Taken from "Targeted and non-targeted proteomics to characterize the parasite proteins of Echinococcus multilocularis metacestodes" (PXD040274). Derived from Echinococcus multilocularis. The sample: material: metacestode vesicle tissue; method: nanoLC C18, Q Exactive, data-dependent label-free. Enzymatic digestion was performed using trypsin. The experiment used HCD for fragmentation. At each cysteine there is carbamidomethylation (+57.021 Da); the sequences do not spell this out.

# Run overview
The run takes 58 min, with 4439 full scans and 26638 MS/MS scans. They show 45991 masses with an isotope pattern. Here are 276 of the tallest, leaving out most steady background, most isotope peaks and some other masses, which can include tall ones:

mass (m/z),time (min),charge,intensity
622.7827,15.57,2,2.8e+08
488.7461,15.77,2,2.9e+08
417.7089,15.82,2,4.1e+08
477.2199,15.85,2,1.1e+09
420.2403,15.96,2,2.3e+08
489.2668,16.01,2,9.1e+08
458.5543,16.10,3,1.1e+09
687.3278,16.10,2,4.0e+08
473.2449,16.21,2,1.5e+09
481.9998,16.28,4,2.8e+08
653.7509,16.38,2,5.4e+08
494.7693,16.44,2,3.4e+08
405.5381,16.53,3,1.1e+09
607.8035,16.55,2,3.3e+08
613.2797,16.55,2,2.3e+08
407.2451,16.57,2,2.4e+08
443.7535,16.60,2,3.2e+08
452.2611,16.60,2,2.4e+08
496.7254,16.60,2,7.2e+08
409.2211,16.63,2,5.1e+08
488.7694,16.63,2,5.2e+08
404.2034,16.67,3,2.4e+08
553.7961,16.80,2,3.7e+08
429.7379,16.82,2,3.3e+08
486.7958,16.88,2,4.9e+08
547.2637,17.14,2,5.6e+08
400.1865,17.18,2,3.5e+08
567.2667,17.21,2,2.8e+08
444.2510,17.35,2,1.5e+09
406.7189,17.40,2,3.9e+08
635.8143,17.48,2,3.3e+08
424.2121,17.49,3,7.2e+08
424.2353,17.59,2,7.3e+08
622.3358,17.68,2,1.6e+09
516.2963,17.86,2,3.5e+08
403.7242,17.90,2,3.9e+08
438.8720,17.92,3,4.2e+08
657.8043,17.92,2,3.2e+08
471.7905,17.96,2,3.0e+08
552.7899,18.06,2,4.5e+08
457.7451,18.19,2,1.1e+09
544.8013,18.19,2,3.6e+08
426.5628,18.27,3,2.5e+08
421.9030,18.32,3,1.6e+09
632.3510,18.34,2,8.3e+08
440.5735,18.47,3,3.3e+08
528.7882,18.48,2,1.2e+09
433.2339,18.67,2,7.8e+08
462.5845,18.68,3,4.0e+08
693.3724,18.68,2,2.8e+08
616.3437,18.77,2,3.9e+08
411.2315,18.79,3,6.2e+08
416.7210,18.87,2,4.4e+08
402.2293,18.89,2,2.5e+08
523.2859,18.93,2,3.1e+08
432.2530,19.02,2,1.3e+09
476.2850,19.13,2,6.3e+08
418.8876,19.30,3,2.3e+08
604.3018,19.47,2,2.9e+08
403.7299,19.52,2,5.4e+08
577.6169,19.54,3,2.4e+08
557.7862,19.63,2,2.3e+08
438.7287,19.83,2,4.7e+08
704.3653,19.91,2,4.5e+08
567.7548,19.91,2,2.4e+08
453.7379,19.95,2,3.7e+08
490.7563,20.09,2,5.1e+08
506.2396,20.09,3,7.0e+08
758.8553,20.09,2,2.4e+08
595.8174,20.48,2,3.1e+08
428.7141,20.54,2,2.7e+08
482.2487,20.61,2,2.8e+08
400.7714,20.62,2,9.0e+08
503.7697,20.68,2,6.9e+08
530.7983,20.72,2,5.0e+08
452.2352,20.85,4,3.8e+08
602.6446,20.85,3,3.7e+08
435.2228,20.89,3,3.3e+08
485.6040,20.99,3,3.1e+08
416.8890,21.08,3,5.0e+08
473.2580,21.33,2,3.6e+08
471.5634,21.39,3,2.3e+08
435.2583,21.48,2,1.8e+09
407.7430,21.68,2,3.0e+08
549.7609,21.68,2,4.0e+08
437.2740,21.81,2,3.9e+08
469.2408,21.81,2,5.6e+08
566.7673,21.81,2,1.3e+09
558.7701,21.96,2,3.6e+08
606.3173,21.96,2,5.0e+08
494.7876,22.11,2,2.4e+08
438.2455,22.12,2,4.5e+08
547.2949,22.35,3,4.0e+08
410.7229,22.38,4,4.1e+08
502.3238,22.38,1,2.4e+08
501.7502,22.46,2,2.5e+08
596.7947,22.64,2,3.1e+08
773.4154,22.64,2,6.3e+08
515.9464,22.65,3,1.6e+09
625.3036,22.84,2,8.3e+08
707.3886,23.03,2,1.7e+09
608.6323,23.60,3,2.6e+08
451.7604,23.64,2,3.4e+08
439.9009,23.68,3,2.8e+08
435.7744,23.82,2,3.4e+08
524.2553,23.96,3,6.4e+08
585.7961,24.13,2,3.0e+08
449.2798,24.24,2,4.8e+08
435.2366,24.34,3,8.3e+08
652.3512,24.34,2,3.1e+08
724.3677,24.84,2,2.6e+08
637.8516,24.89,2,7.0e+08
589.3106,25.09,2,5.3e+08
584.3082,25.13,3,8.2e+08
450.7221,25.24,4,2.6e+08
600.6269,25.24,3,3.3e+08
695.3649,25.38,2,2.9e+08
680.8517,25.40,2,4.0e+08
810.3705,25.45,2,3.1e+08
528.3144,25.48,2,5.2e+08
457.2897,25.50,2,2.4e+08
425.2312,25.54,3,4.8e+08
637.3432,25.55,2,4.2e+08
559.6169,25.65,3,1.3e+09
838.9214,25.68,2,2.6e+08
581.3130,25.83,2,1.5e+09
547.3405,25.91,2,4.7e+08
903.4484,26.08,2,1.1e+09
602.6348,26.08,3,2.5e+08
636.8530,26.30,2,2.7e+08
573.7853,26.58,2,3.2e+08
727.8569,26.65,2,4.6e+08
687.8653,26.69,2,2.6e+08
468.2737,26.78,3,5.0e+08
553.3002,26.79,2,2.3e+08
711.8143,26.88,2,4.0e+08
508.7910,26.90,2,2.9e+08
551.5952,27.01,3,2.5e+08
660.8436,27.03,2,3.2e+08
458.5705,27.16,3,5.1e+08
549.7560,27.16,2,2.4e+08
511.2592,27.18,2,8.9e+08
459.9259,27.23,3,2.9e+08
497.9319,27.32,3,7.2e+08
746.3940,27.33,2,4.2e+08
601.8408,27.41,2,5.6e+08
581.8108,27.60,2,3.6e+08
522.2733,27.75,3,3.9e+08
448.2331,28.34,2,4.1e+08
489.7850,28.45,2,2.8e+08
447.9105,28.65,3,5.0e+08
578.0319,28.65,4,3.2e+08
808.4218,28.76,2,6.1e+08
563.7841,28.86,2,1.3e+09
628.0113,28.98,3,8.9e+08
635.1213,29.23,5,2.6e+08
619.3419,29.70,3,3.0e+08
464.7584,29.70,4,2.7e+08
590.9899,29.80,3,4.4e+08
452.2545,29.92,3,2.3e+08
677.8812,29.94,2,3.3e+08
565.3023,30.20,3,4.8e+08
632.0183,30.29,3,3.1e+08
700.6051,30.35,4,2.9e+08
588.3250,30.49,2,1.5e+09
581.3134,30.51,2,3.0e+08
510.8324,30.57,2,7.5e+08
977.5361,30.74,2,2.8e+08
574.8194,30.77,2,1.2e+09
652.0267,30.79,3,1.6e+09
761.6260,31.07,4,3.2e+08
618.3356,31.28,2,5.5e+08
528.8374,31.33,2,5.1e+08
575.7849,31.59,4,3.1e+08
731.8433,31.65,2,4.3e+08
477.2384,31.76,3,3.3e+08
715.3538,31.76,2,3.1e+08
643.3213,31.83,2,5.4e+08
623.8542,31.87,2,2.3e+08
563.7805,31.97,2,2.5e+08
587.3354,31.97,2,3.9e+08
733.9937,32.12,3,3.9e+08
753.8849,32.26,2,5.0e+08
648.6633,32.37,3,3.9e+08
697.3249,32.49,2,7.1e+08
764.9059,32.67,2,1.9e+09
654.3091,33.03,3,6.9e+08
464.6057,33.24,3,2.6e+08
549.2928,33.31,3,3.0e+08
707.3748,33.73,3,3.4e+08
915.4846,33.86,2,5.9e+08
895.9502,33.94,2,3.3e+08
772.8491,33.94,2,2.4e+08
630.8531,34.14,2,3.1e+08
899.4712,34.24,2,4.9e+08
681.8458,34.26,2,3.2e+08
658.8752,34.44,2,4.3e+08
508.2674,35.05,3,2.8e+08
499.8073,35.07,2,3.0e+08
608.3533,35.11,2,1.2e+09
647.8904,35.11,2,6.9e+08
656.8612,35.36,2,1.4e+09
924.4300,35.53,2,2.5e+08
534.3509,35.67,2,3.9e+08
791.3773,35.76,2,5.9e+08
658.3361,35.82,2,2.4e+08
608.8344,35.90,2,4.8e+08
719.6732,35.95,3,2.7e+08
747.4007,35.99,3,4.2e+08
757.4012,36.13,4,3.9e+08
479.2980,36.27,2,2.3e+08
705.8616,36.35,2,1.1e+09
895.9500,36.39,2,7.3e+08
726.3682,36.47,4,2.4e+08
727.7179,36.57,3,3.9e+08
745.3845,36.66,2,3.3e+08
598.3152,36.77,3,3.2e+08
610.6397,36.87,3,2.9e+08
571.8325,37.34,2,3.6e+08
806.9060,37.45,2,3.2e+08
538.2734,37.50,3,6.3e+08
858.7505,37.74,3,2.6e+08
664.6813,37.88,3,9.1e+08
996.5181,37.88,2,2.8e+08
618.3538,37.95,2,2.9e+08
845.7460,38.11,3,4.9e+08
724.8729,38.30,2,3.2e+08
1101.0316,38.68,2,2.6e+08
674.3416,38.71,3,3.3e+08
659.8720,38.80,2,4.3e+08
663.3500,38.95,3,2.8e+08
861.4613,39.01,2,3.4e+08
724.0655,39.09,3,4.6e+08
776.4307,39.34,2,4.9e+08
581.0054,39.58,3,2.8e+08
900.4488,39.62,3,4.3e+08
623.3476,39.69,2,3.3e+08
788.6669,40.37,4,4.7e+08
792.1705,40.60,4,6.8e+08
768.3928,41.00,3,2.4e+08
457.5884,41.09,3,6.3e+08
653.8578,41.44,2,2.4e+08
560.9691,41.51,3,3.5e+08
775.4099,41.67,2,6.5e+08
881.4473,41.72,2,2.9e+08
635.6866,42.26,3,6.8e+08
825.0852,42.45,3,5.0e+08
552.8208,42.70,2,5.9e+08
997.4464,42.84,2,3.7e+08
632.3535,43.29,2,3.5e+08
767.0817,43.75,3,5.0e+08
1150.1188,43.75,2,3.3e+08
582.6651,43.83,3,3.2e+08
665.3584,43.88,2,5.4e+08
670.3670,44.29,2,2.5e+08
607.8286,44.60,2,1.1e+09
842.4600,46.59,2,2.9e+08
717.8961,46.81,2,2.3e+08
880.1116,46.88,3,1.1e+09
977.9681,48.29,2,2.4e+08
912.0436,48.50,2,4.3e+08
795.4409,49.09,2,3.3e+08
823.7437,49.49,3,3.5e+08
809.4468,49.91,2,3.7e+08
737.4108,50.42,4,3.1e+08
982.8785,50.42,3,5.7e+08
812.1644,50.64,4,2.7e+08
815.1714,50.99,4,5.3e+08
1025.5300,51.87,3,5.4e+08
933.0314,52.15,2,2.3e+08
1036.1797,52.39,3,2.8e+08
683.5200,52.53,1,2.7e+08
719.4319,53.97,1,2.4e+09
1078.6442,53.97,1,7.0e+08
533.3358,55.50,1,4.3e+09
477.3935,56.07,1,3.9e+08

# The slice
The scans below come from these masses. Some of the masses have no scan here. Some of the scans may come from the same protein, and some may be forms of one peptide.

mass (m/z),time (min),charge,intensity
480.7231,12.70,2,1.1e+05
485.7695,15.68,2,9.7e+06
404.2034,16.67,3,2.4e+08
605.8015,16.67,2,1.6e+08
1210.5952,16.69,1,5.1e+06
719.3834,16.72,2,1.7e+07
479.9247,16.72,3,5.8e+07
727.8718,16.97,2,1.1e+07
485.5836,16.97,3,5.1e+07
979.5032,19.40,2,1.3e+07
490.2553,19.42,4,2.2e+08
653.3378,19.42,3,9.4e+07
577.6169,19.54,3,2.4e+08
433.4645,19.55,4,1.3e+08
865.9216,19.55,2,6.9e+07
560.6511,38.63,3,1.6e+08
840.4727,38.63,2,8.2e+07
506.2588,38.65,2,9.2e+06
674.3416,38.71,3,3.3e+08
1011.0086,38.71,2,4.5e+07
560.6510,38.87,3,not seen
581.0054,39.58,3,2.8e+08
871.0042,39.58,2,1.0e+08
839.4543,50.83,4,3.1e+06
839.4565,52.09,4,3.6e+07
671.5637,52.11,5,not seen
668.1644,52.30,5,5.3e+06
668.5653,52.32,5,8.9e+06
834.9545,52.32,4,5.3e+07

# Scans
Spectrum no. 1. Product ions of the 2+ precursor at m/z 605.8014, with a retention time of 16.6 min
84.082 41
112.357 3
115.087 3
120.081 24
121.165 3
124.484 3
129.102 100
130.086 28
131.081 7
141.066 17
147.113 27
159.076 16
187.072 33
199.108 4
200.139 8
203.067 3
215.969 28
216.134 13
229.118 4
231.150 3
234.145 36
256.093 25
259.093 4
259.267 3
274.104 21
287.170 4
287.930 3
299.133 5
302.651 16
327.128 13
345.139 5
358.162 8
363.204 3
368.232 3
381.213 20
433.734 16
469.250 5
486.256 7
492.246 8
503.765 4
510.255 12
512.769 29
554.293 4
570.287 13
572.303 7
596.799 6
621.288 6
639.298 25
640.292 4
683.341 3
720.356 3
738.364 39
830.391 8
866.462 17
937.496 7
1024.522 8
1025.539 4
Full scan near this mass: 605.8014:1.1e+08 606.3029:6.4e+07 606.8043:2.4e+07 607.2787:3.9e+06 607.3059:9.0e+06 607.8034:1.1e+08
Interpretation: ADSAKVEEFSK
Certainty: confident, 99%
From: Phosphoglycerate kinase (EmuJ_001043100, A0A068YDR2)
Peak identities:
- imm. K-17, 84.082
- imm. F, 120.081
- y1-18, 129.102
- y1-17, 130.086
- y1, 147.113
- a2, 159.076
- b2, 187.072
- int AK, 200.139
- int DS, 203.067
- y2-18, 216.134
- int VE, 229.118
- y2, 234.145
- b3-18, 256.093
- int EE, 259.093
- b3, 274.104
- int SAK, 287.170
- b4-18, 327.128
- b4, 345.139
- int VEE, 358.162
- y3-18, 363.204
- y3, 381.213
- y7^2, 433.734
- y8^2, 469.250
- int KVEE, 486.256
- y4-18, 492.246
- y9-18^2, 503.765
- y4, 510.255
- y9^2, 512.769
- b6-18, 554.293
- y10^2, 570.287
- b6, 572.303
- precursor-18^2, 596.799
- y5-18, 621.288
- y5, 639.298
- b7-18, 683.341
- y6-18, 720.356
- y6, 738.364
- b8, 830.391
- y7, 866.462
- y8, 937.496
- y9, 1024.522

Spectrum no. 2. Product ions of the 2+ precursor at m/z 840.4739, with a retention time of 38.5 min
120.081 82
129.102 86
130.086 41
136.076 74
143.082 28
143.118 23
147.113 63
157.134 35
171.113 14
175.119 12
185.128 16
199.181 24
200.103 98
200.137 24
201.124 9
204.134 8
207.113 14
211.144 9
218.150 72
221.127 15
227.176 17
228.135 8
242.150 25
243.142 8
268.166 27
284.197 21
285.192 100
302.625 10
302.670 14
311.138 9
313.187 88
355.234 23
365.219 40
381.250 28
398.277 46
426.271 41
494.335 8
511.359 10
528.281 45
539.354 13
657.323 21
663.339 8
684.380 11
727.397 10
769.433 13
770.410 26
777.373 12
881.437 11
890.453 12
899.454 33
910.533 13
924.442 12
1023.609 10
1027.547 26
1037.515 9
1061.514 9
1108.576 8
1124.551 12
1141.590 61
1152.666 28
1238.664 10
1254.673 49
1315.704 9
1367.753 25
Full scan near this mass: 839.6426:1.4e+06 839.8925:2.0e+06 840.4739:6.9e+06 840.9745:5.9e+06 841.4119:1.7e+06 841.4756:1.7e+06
Interpretation: AAGLLLNKELEYFAK
Certainty: confident, 99%
From: Phosphoglycerate kinase (EmuJ_001043100, A0A068YDR2)
Peak identities:
- imm. F, 120.081
- y1-18, 129.102
- y1-17, 130.086
- imm. Y, 136.076
- b2, 143.082
- int GL-28, 143.118
- y1, 147.113
- int GL, 171.113
- int LL-28, 199.181
- b3, 200.103
- y2-18, 200.137
- y2-17, 201.124
- y2, 218.150
- int LL, 227.176
- int LN, 228.135
- int AGL, 242.150
- int GLL, 284.197
- a4, 285.192
- int YF, 311.138
- b4, 313.187
- int AGLL, 355.234
- y3, 365.219
- a5, 398.277
- b5, 426.271
- a6, 511.359
- y4, 528.281
- b6, 539.354
- y5, 657.323
- y11^2, 684.380
- y13^2, 769.433
- y6, 770.410
- y7-18, 881.437
- y7, 899.454
- b9, 910.533
- b10, 1023.609
- y8, 1027.547
- y9-17, 1124.551
- y9, 1141.590
- b11, 1152.666
- y10, 1254.673
- y11, 1367.753

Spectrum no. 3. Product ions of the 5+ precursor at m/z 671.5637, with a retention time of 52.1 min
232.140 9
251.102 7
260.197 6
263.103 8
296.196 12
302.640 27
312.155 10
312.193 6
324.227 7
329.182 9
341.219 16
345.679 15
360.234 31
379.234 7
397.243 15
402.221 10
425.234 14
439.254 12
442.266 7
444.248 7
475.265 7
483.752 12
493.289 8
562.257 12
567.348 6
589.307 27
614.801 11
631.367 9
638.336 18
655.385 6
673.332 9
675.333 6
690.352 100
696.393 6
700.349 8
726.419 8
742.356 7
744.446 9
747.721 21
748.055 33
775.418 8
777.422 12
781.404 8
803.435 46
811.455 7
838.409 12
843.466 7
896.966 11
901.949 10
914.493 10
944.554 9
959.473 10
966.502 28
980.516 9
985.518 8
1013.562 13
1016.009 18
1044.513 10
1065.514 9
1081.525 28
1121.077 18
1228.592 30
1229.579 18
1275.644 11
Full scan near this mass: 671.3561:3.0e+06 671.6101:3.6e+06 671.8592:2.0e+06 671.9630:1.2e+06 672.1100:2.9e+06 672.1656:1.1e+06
Interpretation: VTDKIQLINNMLDKVDELIIGGGM[+15.9949]AFTFLK at M+1
Certainty: possible, 50%
From: Phosphoglycerate kinase (EmuJ_001043100, A0A068YDR2), if the peptide is right
Peak identities:
- y2, 260.197
- b4, 444.248
- y5, 655.385
- y6, 726.419
- y10-64, 980.516
- b17^2, 985.518
- y10, 1044.513

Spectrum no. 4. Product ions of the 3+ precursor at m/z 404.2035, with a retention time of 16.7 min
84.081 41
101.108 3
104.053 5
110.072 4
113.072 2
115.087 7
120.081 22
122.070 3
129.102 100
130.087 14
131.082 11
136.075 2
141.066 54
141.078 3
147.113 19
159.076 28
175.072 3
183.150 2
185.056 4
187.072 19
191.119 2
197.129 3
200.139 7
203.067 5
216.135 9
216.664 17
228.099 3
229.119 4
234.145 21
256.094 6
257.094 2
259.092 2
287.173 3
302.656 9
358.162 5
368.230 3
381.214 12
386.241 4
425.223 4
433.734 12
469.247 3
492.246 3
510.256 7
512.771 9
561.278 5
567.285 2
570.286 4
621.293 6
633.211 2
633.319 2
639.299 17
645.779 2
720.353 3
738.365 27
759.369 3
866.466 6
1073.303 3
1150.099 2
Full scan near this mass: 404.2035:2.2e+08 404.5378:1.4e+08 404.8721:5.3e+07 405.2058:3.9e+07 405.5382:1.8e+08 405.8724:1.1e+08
Same neutral mass as scan 1, in a different charge state and at about the same time. Shared peaks include that scan's y4, y5, y6, y7, y7^2, y8^2, y9^2 and y10^2.
Interpretation: ADSAKVEEFSK
Certainty: confident, 99%
From: Phosphoglycerate kinase (EmuJ_001043100, A0A068YDR2)
Peak identities:
- imm. K-17, 84.081
- imm. K, 101.108
- imm. F, 120.081
- y1-18, 129.102
- y1-17, 130.087
- y1, 147.113
- a2, 159.076
- int DS-28, 175.072
- int DS-18, 185.056
- b2, 187.072
- int AK, 200.139
- int DS, 203.067
- y2-18, 216.135
- int VE, 229.119
- y2, 234.145
- b3-18, 256.094
- int EE, 259.092
- int SAK, 287.173
- int VEE, 358.162
- y3, 381.214
- int SAKV, 386.241
- y7-17^2, 425.223
- y7^2, 433.734
- y8^2, 469.247
- y4-18, 492.246
- y4, 510.256
- y9^2, 512.771
- y10-18^2, 561.278
- y10^2, 570.286
- y5-18, 621.293
- y5, 639.299
- y6-18, 720.353
- y6, 738.365
- y7, 866.466

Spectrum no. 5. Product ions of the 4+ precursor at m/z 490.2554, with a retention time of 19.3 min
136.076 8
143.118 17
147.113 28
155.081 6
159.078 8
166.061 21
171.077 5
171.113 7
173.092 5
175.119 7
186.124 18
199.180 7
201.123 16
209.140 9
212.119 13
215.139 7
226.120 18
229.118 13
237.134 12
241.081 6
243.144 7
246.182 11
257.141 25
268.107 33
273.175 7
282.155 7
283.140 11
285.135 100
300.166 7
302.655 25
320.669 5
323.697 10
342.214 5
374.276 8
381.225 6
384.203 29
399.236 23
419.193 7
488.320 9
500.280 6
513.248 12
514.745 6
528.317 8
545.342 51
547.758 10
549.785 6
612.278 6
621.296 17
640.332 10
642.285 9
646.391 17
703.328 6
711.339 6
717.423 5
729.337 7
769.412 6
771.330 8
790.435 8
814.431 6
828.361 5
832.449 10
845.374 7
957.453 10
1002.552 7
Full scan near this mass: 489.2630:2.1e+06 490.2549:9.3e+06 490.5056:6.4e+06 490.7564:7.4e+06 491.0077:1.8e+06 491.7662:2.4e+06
Interpretation: FHVEEEGKGLDATGNKVK
Certainty: confident, 99%
From: Phosphoglycerate kinase (EmuJ_001043100, A0A068YDR2)
Peak identities:
- int GL-28, 143.118
- y1, 147.113
- int AT-18, 155.081
- int TG, 159.078
- int GL, 171.113
- int AT, 173.092
- int GK, 186.124
- int VE-28, 201.123
- int HV-28, 209.140
- int VE, 229.118
- int HV, 237.134
- int NK, 243.144
- y2, 246.182
- a2, 257.141
- y5^2, 273.175
- b2, 285.135
- int GNK, 300.166
- y6^2, 323.697
- int NKV, 342.214
- y3, 374.276
- b3, 384.203
- int GNKV, 399.236
- y4, 488.320
- b4, 513.248
- y5-17, 528.317
- y5, 545.342
- b11-18^2, 612.278
- b11^2, 621.296
- b5, 642.285
- y6, 646.391
- y7, 717.423
- b6, 771.330
- y8-18, 814.431
- b7, 828.361
- y8, 832.449
- y10, 1002.552

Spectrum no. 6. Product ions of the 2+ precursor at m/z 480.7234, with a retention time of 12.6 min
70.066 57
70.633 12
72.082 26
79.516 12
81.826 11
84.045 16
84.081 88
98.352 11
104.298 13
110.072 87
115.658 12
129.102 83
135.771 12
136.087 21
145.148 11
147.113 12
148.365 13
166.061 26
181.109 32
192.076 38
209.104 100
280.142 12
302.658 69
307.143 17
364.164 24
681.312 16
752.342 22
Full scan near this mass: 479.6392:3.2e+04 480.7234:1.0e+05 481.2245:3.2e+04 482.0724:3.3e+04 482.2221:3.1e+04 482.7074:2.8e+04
Interpretation: AHASMVGCK
Certainty: confident, 99%
From: Phosphoglycerate kinase (EmuJ_001043100, A0A068YDR2)
Peak identities:
- imm. V, 72.082
- imm. K-17, 84.081
- imm. H, 110.072
- y1-18, 129.102
- y1, 147.113
- a2, 181.109
- b2, 209.104
- b3, 280.142
- y2, 307.143
- y3, 364.164
- y6, 681.312
- y7, 752.342

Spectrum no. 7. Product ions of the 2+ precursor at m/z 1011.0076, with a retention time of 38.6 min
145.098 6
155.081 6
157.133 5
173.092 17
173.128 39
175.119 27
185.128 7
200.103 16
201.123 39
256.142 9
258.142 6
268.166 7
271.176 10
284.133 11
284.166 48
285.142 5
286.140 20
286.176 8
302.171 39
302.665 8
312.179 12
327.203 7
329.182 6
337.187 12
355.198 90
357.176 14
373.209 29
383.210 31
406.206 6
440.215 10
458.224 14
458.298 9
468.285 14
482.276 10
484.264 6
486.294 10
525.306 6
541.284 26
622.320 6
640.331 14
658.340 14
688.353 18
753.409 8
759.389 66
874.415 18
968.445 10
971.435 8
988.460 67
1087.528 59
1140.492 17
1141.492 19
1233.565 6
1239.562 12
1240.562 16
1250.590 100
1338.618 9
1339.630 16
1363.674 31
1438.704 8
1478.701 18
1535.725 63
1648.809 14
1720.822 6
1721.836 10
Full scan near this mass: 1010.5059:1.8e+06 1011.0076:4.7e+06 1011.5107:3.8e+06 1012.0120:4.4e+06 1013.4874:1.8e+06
Interpretation: SLTALGDIYVNDAFGTAHR
Certainty: confident, 99%
From: Phosphoglycerate kinase (EmuJ_001043100, A0A068YDR2)
Peak identities:
- int TA-28, 145.098
- int TA-18, 155.081
- int AL-28, 157.133
- int TA, 173.092
- a2, 173.128
- y1, 175.119
- int AL, 185.128
- b2, 201.123
- int LTA-18, 268.166
- int LGD, 286.140
- int LTA, 286.176
- b3, 302.171
- y2, 312.179
- b4-18, 355.198
- int ALGD, 357.176
- b4, 373.209
- a5, 458.298
- b5-18, 468.285
- y4, 484.264
- b5, 486.294
- b6-18, 525.306
- y5, 541.284
- b7-18, 640.331
- b7, 658.340
- y6, 688.353
- b8-18, 753.409
- y7, 759.389
- y8, 874.415
- y9-17, 971.435
- y9, 988.460
- y10, 1087.528
- y11-17, 1233.565
- y11, 1250.590
- y12, 1363.674
- y13, 1478.701
- y14, 1535.725
- y15, 1648.809

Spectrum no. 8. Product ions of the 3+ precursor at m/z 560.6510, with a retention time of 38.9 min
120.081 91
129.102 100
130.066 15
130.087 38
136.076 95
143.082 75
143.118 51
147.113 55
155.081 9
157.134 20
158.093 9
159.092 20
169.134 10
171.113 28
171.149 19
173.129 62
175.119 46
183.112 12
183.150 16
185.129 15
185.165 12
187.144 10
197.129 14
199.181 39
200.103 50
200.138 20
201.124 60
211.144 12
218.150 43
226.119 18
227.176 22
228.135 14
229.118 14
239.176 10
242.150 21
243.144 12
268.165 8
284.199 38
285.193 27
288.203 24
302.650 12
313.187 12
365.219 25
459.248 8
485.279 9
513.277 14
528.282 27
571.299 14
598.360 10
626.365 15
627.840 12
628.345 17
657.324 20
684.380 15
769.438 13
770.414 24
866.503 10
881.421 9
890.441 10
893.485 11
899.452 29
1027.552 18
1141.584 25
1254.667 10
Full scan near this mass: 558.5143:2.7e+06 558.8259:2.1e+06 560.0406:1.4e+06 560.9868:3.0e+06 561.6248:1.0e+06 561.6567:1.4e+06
Same neutral mass as scan 2, at another charge and at about the same time. The peaks in common include that scan's y5, y6, y7, y8, y9, y10, y11^2 and y13^2.
Interpretation: AAGLLLNKELEYFAK
Certainty: confident, 99%
From: Phosphoglycerate kinase (EmuJ_001043100, A0A068YDR2)
Peak identities:
- imm. F, 120.081
- y1-18, 129.102
- y1-17, 130.087
- imm. Y, 136.076
- b2, 143.082
- int GL-28, 143.118
- y1, 147.113
- int GL, 171.113
- y3^2, 183.112
- int LL-28, 199.181
- b3, 200.103
- y2-18, 200.138
- y2-17, 201.124
- y2, 218.150
- int LL, 227.176
- int LN, 228.135
- int AGL, 242.150
- int NK, 243.144
- int GLL, 284.199
- a4, 285.193
- b4, 313.187
- y3, 365.219
- y4, 528.282
- y9^2, 571.299
- y10^2, 627.840
- y10^2 13C, 628.345
- y5, 657.324
- y11^2, 684.380
- y13^2, 769.438
- y6, 770.414
- y7, 899.452
- y8, 1027.552
- y9, 1141.584
- y10, 1254.667

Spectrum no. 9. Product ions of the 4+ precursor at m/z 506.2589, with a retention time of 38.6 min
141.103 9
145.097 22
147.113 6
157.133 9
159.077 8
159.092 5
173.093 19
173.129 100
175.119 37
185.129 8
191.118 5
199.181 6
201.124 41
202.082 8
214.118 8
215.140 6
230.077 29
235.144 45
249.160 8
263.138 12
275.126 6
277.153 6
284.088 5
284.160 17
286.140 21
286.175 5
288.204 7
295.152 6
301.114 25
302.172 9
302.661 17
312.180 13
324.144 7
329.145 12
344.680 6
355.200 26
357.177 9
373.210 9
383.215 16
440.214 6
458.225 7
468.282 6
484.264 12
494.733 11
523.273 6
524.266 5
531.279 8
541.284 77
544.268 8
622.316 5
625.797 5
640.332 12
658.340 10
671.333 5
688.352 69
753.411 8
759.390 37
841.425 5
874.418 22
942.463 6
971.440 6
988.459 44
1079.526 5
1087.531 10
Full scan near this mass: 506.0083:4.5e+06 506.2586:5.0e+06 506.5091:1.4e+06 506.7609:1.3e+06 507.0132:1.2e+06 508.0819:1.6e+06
Interpretation: SLTALGDIYVNDAFGTAHR at M+1
Certainty: confident, 99%
From: Phosphoglycerate kinase (EmuJ_001043100, A0A068YDR2)
Peak identities:
- int TA-28, 145.097
- int AL-28, 157.133
- int GT, 159.077
- int TA, 173.093
- a2, 173.129
- y1, 175.119
- int AL, 185.129
- b2, 201.124
- int ND-28, 202.082
- int VN, 214.118
- int LT, 215.140
- int ND, 230.077
- int YV-28, 235.144
- int IY-28, 249.160
- int YV, 263.138
- int IY, 277.153
- b3-18, 284.160
- int LGD, 286.140
- int LTA, 286.175
- y2-17, 295.152
- int NDA, 301.114
- b3, 302.172
- y2, 312.180
- int VND, 329.145
- y6^2, 344.680
- b4-18, 355.200
- int ALGD, 357.177
- b4, 373.210
- y3, 383.215
- b5-18, 468.282
- y4, 484.264
- y9^2, 494.733
- y5-18, 523.273
- y5, 541.284
- y10^2, 544.268
- y11^2, 625.797
- b7-18, 640.332
- b7, 658.340
- y6-17, 671.333
- y6, 688.352
- b8-18, 753.411
- y7, 759.390
- y8, 874.418
- y9-17, 971.440
- y9, 988.459
- y10, 1087.531

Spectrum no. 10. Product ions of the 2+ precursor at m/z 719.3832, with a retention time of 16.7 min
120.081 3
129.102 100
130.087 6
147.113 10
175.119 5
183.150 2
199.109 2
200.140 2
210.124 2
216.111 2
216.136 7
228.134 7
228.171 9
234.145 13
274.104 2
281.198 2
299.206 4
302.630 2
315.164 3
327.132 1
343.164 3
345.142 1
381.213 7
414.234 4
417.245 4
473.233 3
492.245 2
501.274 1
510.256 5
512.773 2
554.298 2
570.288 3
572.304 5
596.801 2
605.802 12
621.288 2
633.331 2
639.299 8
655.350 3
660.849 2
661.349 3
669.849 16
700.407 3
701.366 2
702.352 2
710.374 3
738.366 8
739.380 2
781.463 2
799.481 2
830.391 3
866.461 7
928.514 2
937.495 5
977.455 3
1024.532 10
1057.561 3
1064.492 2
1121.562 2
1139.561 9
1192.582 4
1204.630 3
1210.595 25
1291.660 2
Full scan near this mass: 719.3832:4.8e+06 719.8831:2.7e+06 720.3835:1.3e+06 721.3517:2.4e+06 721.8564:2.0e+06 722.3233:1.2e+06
Against scan 4, the neutral mass is about 227.16 Da heavier. Shared peaks include that scan's y2, y3, y4, y5, y6, y7, y9^2 and y10^2. Shifted by that mass: scan 4's b2 to 414.234 (b4 here).
Interpretation: VKADSAKVEEFSK
Certainty: confident, 99%
From: Phosphoglycerate kinase (EmuJ_001043100, A0A068YDR2)
Peak identities:
- imm. F, 120.081
- y1-18, 129.102
- y1-17, 130.087
- y1, 147.113
- int KA, 200.140
- y2-18, 216.136
- b2, 228.171
- y2, 234.145
- int ADS, 274.104
- b3-18, 281.198
- b3, 299.206
- int KAD, 315.164
- int ADSA, 345.142
- y3, 381.213
- b4, 414.234
- y4-18, 492.245
- b5, 501.274
- y4, 510.256
- y9^2, 512.773
- b6-18, 554.298
- y10^2, 570.288
- b6, 572.304
- y11-18^2, 596.801
- y11^2, 605.802
- y5-18, 621.288
- y5, 639.299
- y12-18^2, 660.849
- y12-18^2 13C, 661.349
- y12^2, 669.849
- b7, 700.407
- precursor-18^2, 710.374
- y6, 738.366
- b8-18, 781.463
- y7, 866.461
- b9, 928.514
- y8, 937.495
- y9, 1024.532
- b10, 1057.561
- y10-18, 1121.562
- y10, 1139.561
- y11-18, 1192.582
- b11, 1204.630
- y11, 1210.595
- b12, 1291.660

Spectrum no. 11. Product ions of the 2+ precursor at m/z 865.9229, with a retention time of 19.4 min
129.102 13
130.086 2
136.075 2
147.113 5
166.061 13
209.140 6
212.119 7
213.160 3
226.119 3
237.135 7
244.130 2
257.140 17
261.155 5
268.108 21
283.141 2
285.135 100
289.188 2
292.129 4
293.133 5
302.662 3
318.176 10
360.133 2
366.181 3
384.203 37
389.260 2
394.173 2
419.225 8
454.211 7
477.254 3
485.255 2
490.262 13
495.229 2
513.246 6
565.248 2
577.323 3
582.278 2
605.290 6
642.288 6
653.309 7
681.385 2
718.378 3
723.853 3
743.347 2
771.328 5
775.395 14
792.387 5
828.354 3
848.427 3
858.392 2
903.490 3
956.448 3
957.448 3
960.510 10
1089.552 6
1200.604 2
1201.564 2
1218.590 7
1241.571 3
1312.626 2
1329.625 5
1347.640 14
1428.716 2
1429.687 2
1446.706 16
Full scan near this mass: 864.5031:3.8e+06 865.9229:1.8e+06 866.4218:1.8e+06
Against scan 5, this peptide measures about 227.16 Da lighter. The peaks in common include that scan's b2, b3, b4, b5, b6, b7 and y1. Shifted by that mass: scan 5's y4 to 261.155 (y2 here), y5 to 318.176 (y3 here), y6 to 419.225 (y4 here), y7 to 490.262 (y5 here), y8 to 605.290 (y6 here).
Interpretation: FHVEEEGKGLDATGNK
Certainty: confident, 99%
From: Phosphoglycerate kinase (EmuJ_001043100, A0A068YDR2)
Peak identities:
- y1-18, 129.102
- y1-17, 130.086
- y1, 147.113
- int HV-28, 209.140
- int HV, 237.135
- y2-17, 244.130
- a2, 257.140
- y2, 261.155
- b2, 285.135
- y3, 318.176
- b3, 384.203
- y4, 419.225
- y5, 490.262
- b4, 513.246
- y6, 605.290
- b5, 642.288
- y7, 718.378
- y14^2, 723.853
- b6, 771.328
- y8, 775.395
- y15^2, 792.387
- b7, 828.354
- y9, 903.490
- b8, 956.448
- y10, 960.510
- y11, 1089.552
- y12-17, 1201.564
- y12, 1218.590
- b11, 1241.571
- b12, 1312.626
- y13-18, 1329.625
- y13, 1347.640
- y14-17, 1429.687
- y14, 1446.706

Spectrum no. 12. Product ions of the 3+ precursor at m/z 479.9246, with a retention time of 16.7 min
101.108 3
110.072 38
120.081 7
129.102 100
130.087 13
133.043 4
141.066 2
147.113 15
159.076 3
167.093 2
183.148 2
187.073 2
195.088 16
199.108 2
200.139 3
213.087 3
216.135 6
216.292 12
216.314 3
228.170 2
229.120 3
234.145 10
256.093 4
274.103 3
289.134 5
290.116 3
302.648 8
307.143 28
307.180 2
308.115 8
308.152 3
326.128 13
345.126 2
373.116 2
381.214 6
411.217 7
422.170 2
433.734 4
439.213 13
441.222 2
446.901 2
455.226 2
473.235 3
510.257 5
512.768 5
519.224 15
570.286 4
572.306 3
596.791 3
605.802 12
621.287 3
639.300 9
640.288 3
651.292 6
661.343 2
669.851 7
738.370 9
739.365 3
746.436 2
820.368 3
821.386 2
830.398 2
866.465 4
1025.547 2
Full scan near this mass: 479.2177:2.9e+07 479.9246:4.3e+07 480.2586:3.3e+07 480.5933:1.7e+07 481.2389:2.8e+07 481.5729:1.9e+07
Same neutral mass as scan 10, at another charge and at about the same time. Recurring here: that scan's y4, y5, y6, y7, y9^2, y10^2, y11^2 and y12^2.
Interpretation: VKADSAKVEEFSK
Certainty: confident, 99%
From: Phosphoglycerate kinase (EmuJ_001043100, A0A068YDR2)
Peak identities:
- imm. K, 101.108
- imm. F, 120.081
- y1-18, 129.102
- y1-17, 130.087
- y1, 147.113
- b4-17^2, 199.108
- y2-18, 216.135
- b2, 228.170
- y2, 234.145
- int ADS-18, 256.093
- int ADS, 274.103
- y3, 381.214
- y7^2, 433.734
- y12^3, 446.901
- y4, 510.257
- y9^2, 512.768
- y10^2, 570.286
- b6, 572.306
- y11-18^2, 596.791
- y11^2, 605.802
- y5-18, 621.287
- y5, 639.300
- y12-17^2, 661.343
- y12^2, 669.851
- y6, 738.370
- y7, 866.465
Probably co-isolated: HGMIPDCK [z=2] - b2 195.088, y2 307.143, b3 326.128, y3 422.170, b4 439.213, y4 519.224, b6 651.292, y7 820.368

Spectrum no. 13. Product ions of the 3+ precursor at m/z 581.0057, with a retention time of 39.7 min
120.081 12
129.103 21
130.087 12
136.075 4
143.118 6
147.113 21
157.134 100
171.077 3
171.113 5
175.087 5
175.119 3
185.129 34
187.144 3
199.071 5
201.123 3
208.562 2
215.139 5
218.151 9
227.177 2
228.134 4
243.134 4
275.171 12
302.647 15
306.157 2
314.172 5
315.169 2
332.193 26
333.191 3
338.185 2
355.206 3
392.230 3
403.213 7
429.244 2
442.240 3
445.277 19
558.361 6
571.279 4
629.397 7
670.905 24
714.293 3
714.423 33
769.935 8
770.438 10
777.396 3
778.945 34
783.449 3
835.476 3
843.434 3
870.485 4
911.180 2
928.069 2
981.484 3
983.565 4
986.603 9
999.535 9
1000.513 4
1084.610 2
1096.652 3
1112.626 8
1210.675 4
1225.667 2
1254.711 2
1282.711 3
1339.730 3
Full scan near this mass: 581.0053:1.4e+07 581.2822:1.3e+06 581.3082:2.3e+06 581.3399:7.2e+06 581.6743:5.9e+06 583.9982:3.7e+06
Interpretation: ALESPTRPFLAILGGAK
Certainty: confident, 99%
From: Phosphoglycerate kinase (EmuJ_001043100, A0A068YDR2)
Peak identities:
- imm. F, 120.081
- y1-18, 129.103
- y1-17, 130.087
- int LG-28, 143.118
- y1, 147.113
- a2, 157.134
- int LG, 171.113
- b2, 185.129
- y2-17, 201.123
- int LE-28, 215.139
- y2, 218.151
- int IL, 227.177
- int LGG, 228.134
- int LE, 243.134
- y3, 275.171
- b3, 314.172
- y4-17, 315.169
- y4, 332.193
- int SPTR, 442.240
- y5, 445.277
- y6, 558.361
- y7, 629.397
- y13^2, 670.905
- y14^2, 714.423
- y15-18^2, 769.935
- y15-17^2, 770.438
- y15^2, 778.945
- y10, 986.603
- b9, 999.535

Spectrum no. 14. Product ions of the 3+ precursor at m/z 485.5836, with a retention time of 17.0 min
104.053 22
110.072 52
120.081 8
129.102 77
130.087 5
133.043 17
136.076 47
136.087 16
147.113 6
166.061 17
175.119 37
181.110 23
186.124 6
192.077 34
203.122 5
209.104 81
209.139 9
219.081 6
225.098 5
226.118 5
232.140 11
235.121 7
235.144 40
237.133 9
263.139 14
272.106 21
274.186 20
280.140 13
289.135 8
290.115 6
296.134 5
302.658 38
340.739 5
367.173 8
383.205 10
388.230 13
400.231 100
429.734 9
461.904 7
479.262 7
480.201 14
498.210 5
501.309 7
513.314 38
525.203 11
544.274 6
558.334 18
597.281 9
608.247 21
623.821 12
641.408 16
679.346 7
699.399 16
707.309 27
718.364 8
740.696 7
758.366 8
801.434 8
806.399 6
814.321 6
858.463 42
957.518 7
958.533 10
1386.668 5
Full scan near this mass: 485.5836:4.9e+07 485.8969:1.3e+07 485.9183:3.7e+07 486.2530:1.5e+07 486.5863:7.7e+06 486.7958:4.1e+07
Compared with scan 6, this peptide measures about 494.30 Da heavier. The peaks in common include scan 6's b2 and b3. Moved by the same mass: that scan's y1 to 641.408 (y5 here), y2 to 801.434 (y6 here), y3 to 858.463 (y7 here).
Interpretation: AHASMVGCKLPQR
Certainty: confident, 99%
From: Phosphoglycerate kinase (EmuJ_001043100, A0A068YDR2)
Peak identities:
- imm. M, 104.053
- imm. H, 110.072
- imm. C(cam), 133.043
- y1, 175.119
- a2, 181.110
- b2, 209.104
- int SM, 219.081
- int PQ, 226.118
- int ASM-18, 272.106
- b3, 280.140
- int CK, 289.135
- int ASM, 290.115
- int HAS, 296.134
- b4, 367.173
- y3-17, 383.205
- y3, 400.231
- y7^2, 429.734
- y12^3, 461.904
- y8^2, 479.262
- b5-18, 480.201
- b5, 498.210
- y4, 513.314
- b6, 597.281
- y11^2, 623.821
- y5, 641.408
- y6, 801.434
- b8, 814.321
- y7, 858.463
- y8, 957.518

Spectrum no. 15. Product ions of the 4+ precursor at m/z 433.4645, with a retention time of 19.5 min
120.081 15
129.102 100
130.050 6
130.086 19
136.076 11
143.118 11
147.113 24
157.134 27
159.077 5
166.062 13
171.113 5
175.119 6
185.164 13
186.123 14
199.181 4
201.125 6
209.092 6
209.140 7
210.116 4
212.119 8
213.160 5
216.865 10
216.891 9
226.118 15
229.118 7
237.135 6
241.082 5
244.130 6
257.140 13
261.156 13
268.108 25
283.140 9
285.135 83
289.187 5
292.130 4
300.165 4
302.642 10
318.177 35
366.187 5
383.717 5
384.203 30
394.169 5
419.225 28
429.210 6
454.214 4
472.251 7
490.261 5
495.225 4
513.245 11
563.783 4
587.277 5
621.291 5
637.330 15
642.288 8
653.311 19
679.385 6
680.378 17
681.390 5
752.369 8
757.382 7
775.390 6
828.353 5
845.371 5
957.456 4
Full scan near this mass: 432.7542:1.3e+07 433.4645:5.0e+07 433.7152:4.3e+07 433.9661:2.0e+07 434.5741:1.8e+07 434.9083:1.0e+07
The same neutral mass as scan 11, in a different charge state and at about the same time. The peaks in common include scan 11's b5, b7, y1, y2, y3, y4, y5 and y8.
Interpretation: FHVEEEGKGLDATGNK
Certainty: confident, 99%
From: Phosphoglycerate kinase (EmuJ_001043100, A0A068YDR2)
Peak identities:
- imm. F, 120.081
- y1-18, 129.102
- y1-17, 130.086
- int GL-28, 143.118
- y1, 147.113
- int TG, 159.077
- int GL, 171.113
- int GK, 186.123
- int VE-28, 201.125
- int HV-28, 209.140
- y4^2, 210.116
- int VE, 229.118
- int HV, 237.135
- y2-17, 244.130
- a2, 257.140
- y2, 261.156
- b2, 285.135
- y3-18, 300.165
- y3, 318.177
- b3, 384.203
- y4, 419.225
- precursor-17^4, 429.210
- y5-18, 472.251
- y5, 490.261
- b4, 513.245
- b10^2, 563.783
- y6-18, 587.277
- b11^2, 621.291
- b5, 642.288
- y8-18, 757.382
- y8, 775.390
- b7, 828.353

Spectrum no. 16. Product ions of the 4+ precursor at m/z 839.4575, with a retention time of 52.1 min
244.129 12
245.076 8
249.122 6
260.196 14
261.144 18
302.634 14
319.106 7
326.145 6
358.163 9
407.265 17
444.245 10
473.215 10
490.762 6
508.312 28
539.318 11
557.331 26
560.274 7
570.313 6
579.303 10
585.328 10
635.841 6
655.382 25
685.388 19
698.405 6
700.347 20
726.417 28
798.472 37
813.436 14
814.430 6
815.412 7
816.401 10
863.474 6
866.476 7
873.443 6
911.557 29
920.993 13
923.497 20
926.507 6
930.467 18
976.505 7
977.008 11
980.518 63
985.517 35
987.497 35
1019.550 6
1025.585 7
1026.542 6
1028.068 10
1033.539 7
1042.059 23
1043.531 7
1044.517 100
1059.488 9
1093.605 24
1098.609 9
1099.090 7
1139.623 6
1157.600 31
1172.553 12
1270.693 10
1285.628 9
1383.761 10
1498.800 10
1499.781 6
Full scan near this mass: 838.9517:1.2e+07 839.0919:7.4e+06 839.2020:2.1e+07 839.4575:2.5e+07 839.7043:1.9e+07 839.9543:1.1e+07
Interpretation: VTDKIQLINNMLDKVDELIIGGGM[+15.9949]AFTFLK at M+2
Certainty: confident, 99%
From: Phosphoglycerate kinase (EmuJ_001043100, A0A068YDR2)
Peak identities:
- int DK, 244.129
- int DE, 245.076
- int FT, 249.122
- y2, 260.196
- int GGGM[+15.9949], 319.106
- int DEL, 358.163
- y3, 407.265
- b4, 444.245
- int INNM, 473.215
- y4, 508.312
- b5-18, 539.318
- b5, 557.331
- y11^2, 579.303
- b11^2, 635.841
- y5, 655.382
- b6, 685.388
- y6, 726.417
- b7, 798.472
- y15^2, 814.430
- b15^2, 863.474
- y8-64, 866.476
- y7, 873.443
- b8, 911.557
- b16^2, 920.993
- y9-64, 923.497
- y8, 930.467
- b17-18^2, 976.505
- b17-17^2, 977.008
- y10-64, 980.518
- b17^2, 985.517
- y9, 987.497
- b18-17^2, 1033.539
- b18^2, 1042.059
- y10, 1044.517
- y11-64, 1093.605
- b19^2, 1098.609
- y11, 1157.600
- b11, 1270.693
- b12, 1383.761
- b13, 1498.800

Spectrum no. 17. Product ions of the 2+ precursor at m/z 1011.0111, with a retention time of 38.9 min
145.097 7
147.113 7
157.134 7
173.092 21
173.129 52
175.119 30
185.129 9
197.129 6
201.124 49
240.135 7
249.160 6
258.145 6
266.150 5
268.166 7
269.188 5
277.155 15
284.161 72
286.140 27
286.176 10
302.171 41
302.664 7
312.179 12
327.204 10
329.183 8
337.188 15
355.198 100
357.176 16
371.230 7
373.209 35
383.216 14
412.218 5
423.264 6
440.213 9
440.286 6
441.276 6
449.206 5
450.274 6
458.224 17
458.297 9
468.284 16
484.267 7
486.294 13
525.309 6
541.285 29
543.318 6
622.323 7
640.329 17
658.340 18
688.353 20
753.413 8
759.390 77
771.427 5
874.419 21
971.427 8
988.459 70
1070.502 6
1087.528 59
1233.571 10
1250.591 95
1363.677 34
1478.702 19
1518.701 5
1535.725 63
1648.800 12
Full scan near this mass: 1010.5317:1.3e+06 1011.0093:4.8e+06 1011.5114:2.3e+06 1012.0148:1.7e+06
Same precursor as scan 7 and at about the same time. Shared peaks include scan 7's y8, y9, y10, y11, y12, y13, y14 and y15.
Interpretation: SLTALGDIYVNDAFGTAHR
Certainty: confident, 99%
From: Phosphoglycerate kinase (EmuJ_001043100, A0A068YDR2)
Peak identities:
- int TA-28, 145.097
- int AL-28, 157.134
- int TA, 173.092
- a2, 173.129
- y1, 175.119
- int AL, 185.129
- b2, 201.124
- int IY-28, 249.160
- int LTA-18, 268.166
- int IY, 277.155
- b3-18, 284.161
- int LGD, 286.140
- int LTA, 286.176
- b3, 302.171
- y2, 312.179
- b4-18, 355.198
- int ALGD, 357.176
- b4, 373.209
- y3, 383.216
- int GDIY, 449.206
- a5, 458.297
- b5-18, 468.284
- y4, 484.267
- b5, 486.294
- b6-18, 525.309
- y5, 541.285
- b6, 543.318
- b7-18, 640.329
- b7, 658.340
- y6, 688.353
- b8-18, 753.413
- y7, 759.390
- b8, 771.427
- y8, 874.419
- y9-17, 971.427
- y9, 988.459
- y10-17, 1070.502
- y10, 1087.528
- y11-17, 1233.571
- y11, 1250.591
- y12, 1363.677
- y13, 1478.702
- y14-17, 1518.701
- y14, 1535.725
- y15, 1648.800

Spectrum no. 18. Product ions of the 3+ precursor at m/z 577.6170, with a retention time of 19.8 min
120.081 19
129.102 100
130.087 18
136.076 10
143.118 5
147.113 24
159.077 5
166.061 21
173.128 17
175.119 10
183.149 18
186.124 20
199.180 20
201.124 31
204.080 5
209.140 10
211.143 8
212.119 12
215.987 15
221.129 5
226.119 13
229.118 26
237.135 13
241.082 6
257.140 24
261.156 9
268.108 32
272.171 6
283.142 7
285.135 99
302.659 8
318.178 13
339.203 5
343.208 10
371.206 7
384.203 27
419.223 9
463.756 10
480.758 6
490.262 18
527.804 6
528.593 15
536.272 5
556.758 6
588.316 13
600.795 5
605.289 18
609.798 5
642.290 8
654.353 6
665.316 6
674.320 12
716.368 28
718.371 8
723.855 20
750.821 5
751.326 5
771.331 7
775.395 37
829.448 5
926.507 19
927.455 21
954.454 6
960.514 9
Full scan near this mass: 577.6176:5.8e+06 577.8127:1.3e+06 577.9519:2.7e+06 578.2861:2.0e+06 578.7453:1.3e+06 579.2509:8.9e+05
The same neutral mass as scan 15, at another charge and at about the same time. Shared peaks include that scan's b3, b5, y1, y2, y3, y4, y5 and y8.
Interpretation: FHVEEEGKGLDATGNK
Certainty: confident, 99%
From: Phosphoglycerate kinase (EmuJ_001043100, A0A068YDR2)
Peak identities:
- imm. F, 120.081
- y1-18, 129.102
- y1-17, 130.087
- y1, 147.113
- int TG, 159.077
- int GK, 186.124
- int VE-28, 201.124
- int HV-28, 209.140
- int VE, 229.118
- int HV, 237.135
- a2, 257.140
- y2, 261.156
- b2, 285.135
- y3, 318.178
- b3, 384.203
- y4, 419.223
- y10^2, 480.758
- y5, 490.262
- y15^3, 528.593
- y11-18^2, 536.272
- y12-18^2, 600.795
- y6, 605.289
- y12^2, 609.798
- b5, 642.290
- y13-18^2, 665.316
- y13^2, 674.320
- y7, 718.371
- y14^2, 723.855
- b6, 771.331
- y8, 775.395
- y10, 960.514

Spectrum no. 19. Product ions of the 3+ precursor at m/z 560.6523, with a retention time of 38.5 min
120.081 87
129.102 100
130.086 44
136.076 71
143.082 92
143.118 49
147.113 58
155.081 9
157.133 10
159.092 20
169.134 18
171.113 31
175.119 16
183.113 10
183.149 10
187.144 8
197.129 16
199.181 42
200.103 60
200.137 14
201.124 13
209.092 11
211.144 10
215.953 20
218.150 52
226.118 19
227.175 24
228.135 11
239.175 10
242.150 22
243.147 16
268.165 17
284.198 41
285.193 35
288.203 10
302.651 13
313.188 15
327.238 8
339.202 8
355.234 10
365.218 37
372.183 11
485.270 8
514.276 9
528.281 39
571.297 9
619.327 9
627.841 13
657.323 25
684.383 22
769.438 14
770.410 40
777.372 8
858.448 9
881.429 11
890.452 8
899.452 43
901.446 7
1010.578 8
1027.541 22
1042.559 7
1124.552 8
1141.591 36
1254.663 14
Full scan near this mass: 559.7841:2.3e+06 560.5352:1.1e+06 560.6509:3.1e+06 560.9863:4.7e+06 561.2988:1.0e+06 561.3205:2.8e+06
The same neutral mass as scan 2, in a different charge state and at about the same time. Recurring here: that scan's y5, y6, y7, y8, y9, y10, y11^2 and y13^2.
Interpretation: AAGLLLNKELEYFAK
Certainty: confident, 99%
From: Phosphoglycerate kinase (EmuJ_001043100, A0A068YDR2)
Peak identities:
- imm. F, 120.081
- y1-18, 129.102
- y1-17, 130.086
- imm. Y, 136.076
- b2, 143.082
- int GL-28, 143.118
- y1, 147.113
- int GL, 171.113
- y3^2, 183.113
- int LL-28, 199.181
- b3, 200.103
- y2-17, 201.124
- y2, 218.150
- int LL, 227.175
- int LN, 228.135
- int AGL, 242.150
- int NK, 243.147
- int GLL, 284.198
- a4, 285.193
- b4, 313.188
- int AGLL, 355.234
- y3, 365.218
- int LNKE, 485.270
- y8^2, 514.276
- y4, 528.281
- y9^2, 571.297
- y10-17^2, 619.327
- y10^2, 627.841
- y5, 657.323
- y11^2, 684.383
- y13^2, 769.438
- y6, 770.410
- y7, 899.452
- y8, 1027.541
- y9, 1141.591
- y10, 1254.663

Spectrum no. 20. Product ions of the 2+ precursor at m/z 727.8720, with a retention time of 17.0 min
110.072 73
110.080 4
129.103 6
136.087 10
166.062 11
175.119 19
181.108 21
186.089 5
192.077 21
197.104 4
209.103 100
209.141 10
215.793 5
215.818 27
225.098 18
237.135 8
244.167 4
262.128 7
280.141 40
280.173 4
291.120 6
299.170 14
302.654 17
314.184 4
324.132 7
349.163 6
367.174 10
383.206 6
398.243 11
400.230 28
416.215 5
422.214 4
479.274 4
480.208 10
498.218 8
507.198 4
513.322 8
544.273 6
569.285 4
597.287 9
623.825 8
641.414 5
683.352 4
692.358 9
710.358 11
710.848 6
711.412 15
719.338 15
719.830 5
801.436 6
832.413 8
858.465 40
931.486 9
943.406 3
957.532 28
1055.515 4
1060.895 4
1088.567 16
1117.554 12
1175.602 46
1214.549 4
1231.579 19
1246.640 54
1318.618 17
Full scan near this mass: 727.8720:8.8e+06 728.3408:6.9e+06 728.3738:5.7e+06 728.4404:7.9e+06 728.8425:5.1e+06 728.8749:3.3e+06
The same neutral mass as scan 14, at another charge and at about the same time. Recurring here: that scan's y3, y4, y5, y6, y7, y8, y8^2 and y11^2.
Interpretation: AHASMVGCKLPQR
Certainty: confident, 99%
From: Phosphoglycerate kinase (EmuJ_001043100, A0A068YDR2)
Peak identities:
- imm. H, 110.072
- y1, 175.119
- a2, 181.108
- b2, 209.103
- b3-18, 262.128
- b3, 280.141
- b4-18, 349.163
- b4, 367.174
- y3-17, 383.206
- y3, 400.230
- y8^2, 479.274
- b5-18, 480.208
- b5, 498.218
- y4, 513.322
- a6, 569.285
- b6, 597.287
- y11^2, 623.825
- y5, 641.414
- y12-18^2, 683.352
- y12^2, 692.358
- y6, 801.436
- y7, 858.465
- y8, 957.532
- b10, 1055.515
- y9, 1088.567
- y10, 1175.602
- y11, 1246.640

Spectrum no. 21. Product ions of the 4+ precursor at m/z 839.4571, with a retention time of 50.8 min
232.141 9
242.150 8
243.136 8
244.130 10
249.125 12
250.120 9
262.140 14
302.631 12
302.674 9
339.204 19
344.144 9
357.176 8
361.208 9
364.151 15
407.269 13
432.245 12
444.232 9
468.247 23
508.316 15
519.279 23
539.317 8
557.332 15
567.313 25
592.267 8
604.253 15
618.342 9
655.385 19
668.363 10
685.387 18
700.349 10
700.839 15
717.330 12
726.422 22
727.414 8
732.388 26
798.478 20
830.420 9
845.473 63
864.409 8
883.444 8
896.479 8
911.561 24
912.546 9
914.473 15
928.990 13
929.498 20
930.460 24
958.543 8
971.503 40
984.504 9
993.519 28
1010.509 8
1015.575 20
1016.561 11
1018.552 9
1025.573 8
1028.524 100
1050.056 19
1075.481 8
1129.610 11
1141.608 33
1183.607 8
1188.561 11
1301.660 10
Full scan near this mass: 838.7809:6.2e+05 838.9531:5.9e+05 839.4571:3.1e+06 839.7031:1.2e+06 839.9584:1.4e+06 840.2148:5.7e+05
Interpretation: VTDKIQLINNM[+15.9949]LDKVDELIIGGGMAFTFLK at M+2
Certainty: confident, 99%
From: Phosphoglycerate kinase (EmuJ_001043100, A0A068YDR2)
Peak identities:
- int IQ, 242.150
- int EL, 243.136
- int DK, 244.130
- int FT, 249.125
- int VDE, 344.144
- y3, 407.269
- y4, 508.316
- b5-18, 539.317
- b5, 557.332
- y5, 655.385
- b6-17, 668.363
- b6, 685.387
- y6, 726.422
- b7, 798.478
- y8-18, 896.479
- b8, 911.561
- y8, 914.473
- b16^2, 928.990
- b16^2 13C, 929.498
- y9, 971.503
- b17-18^2, 984.504
- b17^2, 993.519
- y10-18, 1010.509
- y10, 1028.524
- b18^2, 1050.056
- y11, 1141.608

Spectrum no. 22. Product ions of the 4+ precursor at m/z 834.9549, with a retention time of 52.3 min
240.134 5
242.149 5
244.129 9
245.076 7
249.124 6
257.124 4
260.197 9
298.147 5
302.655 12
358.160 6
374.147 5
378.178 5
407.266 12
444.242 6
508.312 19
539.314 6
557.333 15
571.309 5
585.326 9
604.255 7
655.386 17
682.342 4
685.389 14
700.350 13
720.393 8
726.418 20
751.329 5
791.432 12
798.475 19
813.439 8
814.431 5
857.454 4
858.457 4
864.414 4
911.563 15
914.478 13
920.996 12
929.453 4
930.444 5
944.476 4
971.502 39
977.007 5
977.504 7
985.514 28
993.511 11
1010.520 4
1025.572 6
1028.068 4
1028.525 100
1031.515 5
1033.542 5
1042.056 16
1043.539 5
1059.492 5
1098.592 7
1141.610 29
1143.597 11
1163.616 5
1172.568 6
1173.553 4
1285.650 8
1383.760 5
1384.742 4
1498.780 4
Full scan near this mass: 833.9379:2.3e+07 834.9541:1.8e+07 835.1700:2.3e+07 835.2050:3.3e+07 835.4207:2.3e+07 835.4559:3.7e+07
Interpretation: VTDKIQLINNMLDKVDELIIGGGMAFTFLK
Certainty: confident, 99%
From: Phosphoglycerate kinase (EmuJ_001043100, A0A068YDR2)
Peak identities:
- int IQ, 242.149
- int DK, 244.129
- int DE, 245.076
- int FT, 249.124
- y2, 260.197
- int DEL, 358.160
- y3, 407.266
- b4, 444.242
- y4, 508.312
- b5-18, 539.314
- b5, 557.333
- y11^2, 571.309
- y5, 655.386
- b6, 685.389
- y6, 726.418
- b7, 798.475
- y7, 857.454
- y7 13C, 858.457
- b8, 911.563
- y8, 914.478
- b16^2, 920.996
- y9, 971.502
- b17-17^2, 977.007
- b17-17^2 13C, 977.504
- b17^2, 985.514
- y10-18, 1010.520
- y10, 1028.525
- b18-17^2, 1033.542
- b18^2, 1042.056
- b19^2, 1098.592
- y11, 1141.610
- b12, 1383.760
- b13, 1498.780

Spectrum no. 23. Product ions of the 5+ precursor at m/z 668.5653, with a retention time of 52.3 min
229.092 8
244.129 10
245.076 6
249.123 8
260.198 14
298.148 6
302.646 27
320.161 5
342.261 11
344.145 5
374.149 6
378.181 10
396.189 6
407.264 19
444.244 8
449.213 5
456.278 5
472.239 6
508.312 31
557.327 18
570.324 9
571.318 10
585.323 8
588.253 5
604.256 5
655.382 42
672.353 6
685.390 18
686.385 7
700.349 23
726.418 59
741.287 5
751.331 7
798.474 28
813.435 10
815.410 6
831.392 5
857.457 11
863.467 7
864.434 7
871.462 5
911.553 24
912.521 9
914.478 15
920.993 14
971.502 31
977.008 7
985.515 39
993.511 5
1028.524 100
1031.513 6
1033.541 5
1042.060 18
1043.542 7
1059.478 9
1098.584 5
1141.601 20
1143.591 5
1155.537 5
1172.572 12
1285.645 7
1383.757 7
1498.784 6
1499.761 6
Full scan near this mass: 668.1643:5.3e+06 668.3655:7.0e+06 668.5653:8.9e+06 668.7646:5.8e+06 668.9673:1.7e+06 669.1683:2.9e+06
Interpretation: VTDKIQLINNMLDKVDELIIGGGMAFTFLK at M+2
Certainty: confident, 99%
From: Phosphoglycerate kinase (EmuJ_001043100, A0A068YDR2)
Peak identities:
- int NN, 229.092
- int DK, 244.129
- int DE, 245.076
- int FT, 249.123
- y2, 260.198
- int AFT, 320.161
- int VDE, 344.145
- int FTF-18, 378.181
- int FTF, 396.189
- y3, 407.264
- b4, 444.244
- b8^2, 456.278
- int KVDE, 472.239
- y4, 508.312
- b5, 557.327
- b10^2, 570.324
- y5, 655.382
- b6, 685.390
- y6, 726.418
- b7, 798.474
- y7, 857.457
- b15^2, 863.467
- b8, 911.553
- y8, 914.478
- b16^2, 920.993
- y9, 971.502
- b17-17^2, 977.008
- b17^2, 985.515
- y10, 1028.524
- b18-17^2, 1033.541
- b18^2, 1042.060
- b19^2, 1098.584
- y11, 1141.601
- b12, 1383.757
- b13, 1498.784

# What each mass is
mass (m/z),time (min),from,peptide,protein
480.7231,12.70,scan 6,AHASMVGCK,Phosphoglycerate kinase (A0A068YDR2)
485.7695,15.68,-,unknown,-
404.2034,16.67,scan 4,ADSAKVEEFSK,Phosphoglycerate kinase (A0A068YDR2)
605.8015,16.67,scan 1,ADSAKVEEFSK,Phosphoglycerate kinase (A0A068YDR2)
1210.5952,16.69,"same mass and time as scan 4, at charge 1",ADSAKVEEFSK,Phosphoglycerate kinase (A0A068YDR2)
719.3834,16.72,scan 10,VKADSAKVEEFSK,Phosphoglycerate kinase (A0A068YDR2)
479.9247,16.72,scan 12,VKADSAKVEEFSK,Phosphoglycerate kinase (A0A068YDR2)
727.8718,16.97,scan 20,AHASMVGCKLPQR,Phosphoglycerate kinase (A0A068YDR2)
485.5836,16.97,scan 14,AHASMVGCKLPQR,Phosphoglycerate kinase (A0A068YDR2)
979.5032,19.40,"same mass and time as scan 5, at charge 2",FHVEEEGKGLDATGNKVK,Phosphoglycerate kinase (A0A068YDR2)
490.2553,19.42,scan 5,FHVEEEGKGLDATGNKVK,Phosphoglycerate kinase (A0A068YDR2)
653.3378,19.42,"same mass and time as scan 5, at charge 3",FHVEEEGKGLDATGNKVK,Phosphoglycerate kinase (A0A068YDR2)
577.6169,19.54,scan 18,FHVEEEGKGLDATGNK,Phosphoglycerate kinase (A0A068YDR2)
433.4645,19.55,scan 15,FHVEEEGKGLDATGNK,Phosphoglycerate kinase (A0A068YDR2)
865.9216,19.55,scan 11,FHVEEEGKGLDATGNK,Phosphoglycerate kinase (A0A068YDR2)
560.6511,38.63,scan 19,AAGLLLNKELEYFAK,Phosphoglycerate kinase (A0A068YDR2)
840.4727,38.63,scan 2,AAGLLLNKELEYFAK,Phosphoglycerate kinase (A0A068YDR2)
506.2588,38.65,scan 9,SLTALGDIYVNDAFGTAHR at M+1,Phosphoglycerate kinase (A0A068YDR2)
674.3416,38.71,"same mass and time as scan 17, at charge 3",SLTALGDIYVNDAFGTAHR,Phosphoglycerate kinase (A0A068YDR2)
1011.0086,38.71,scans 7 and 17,SLTALGDIYVNDAFGTAHR,Phosphoglycerate kinase (A0A068YDR2)
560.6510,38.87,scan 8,AAGLLLNKELEYFAK,Phosphoglycerate kinase (A0A068YDR2)
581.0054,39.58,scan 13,ALESPTRPFLAILGGAK,Phosphoglycerate kinase (A0A068YDR2)
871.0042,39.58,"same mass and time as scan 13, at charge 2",ALESPTRPFLAILGGAK,Phosphoglycerate kinase (A0A068YDR2)
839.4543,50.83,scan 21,VTDKIQLINNM[+15.9949]LDKVDELIIGGGMAFTFLK at M+2,Phosphoglycerate kinase (A0A068YDR2)
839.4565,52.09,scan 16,VTDKIQLINNMLDKVDELIIGGGM[+15.9949]AFTFLK at M+2,Phosphoglycerate kinase (A0A068YDR2)
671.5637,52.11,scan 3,VTDKIQLINNMLDKVDELIIGGGM[+15.9949]AFTFLK at M+1 (only a guess),"Phosphoglycerate kinase (A0A068YDR2), if the peptide is right"
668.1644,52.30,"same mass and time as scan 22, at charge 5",VTDKIQLINNMLDKVDELIIGGGMAFTFLK,Phosphoglycerate kinase (A0A068YDR2)
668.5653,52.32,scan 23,VTDKIQLINNMLDKVDELIIGGGMAFTFLK at M+2,Phosphoglycerate kinase (A0A068YDR2)
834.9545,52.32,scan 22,VTDKIQLINNMLDKVDELIIGGGMAFTFLK,Phosphoglycerate kinase (A0A068YDR2)

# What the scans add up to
- Scans 1, 2, 4, 5, 6, 7, 8, 9, 10, 11, 12, 13, 14, 15, 16, 17, 18, 19, 20, 21, 22 and 23: 10 peptides of Phosphoglycerate kinase (EmuJ_001043100, A0A068YDR2). These scans cover residues 122-244 of its 433 residues. Scan 3 may belong here too.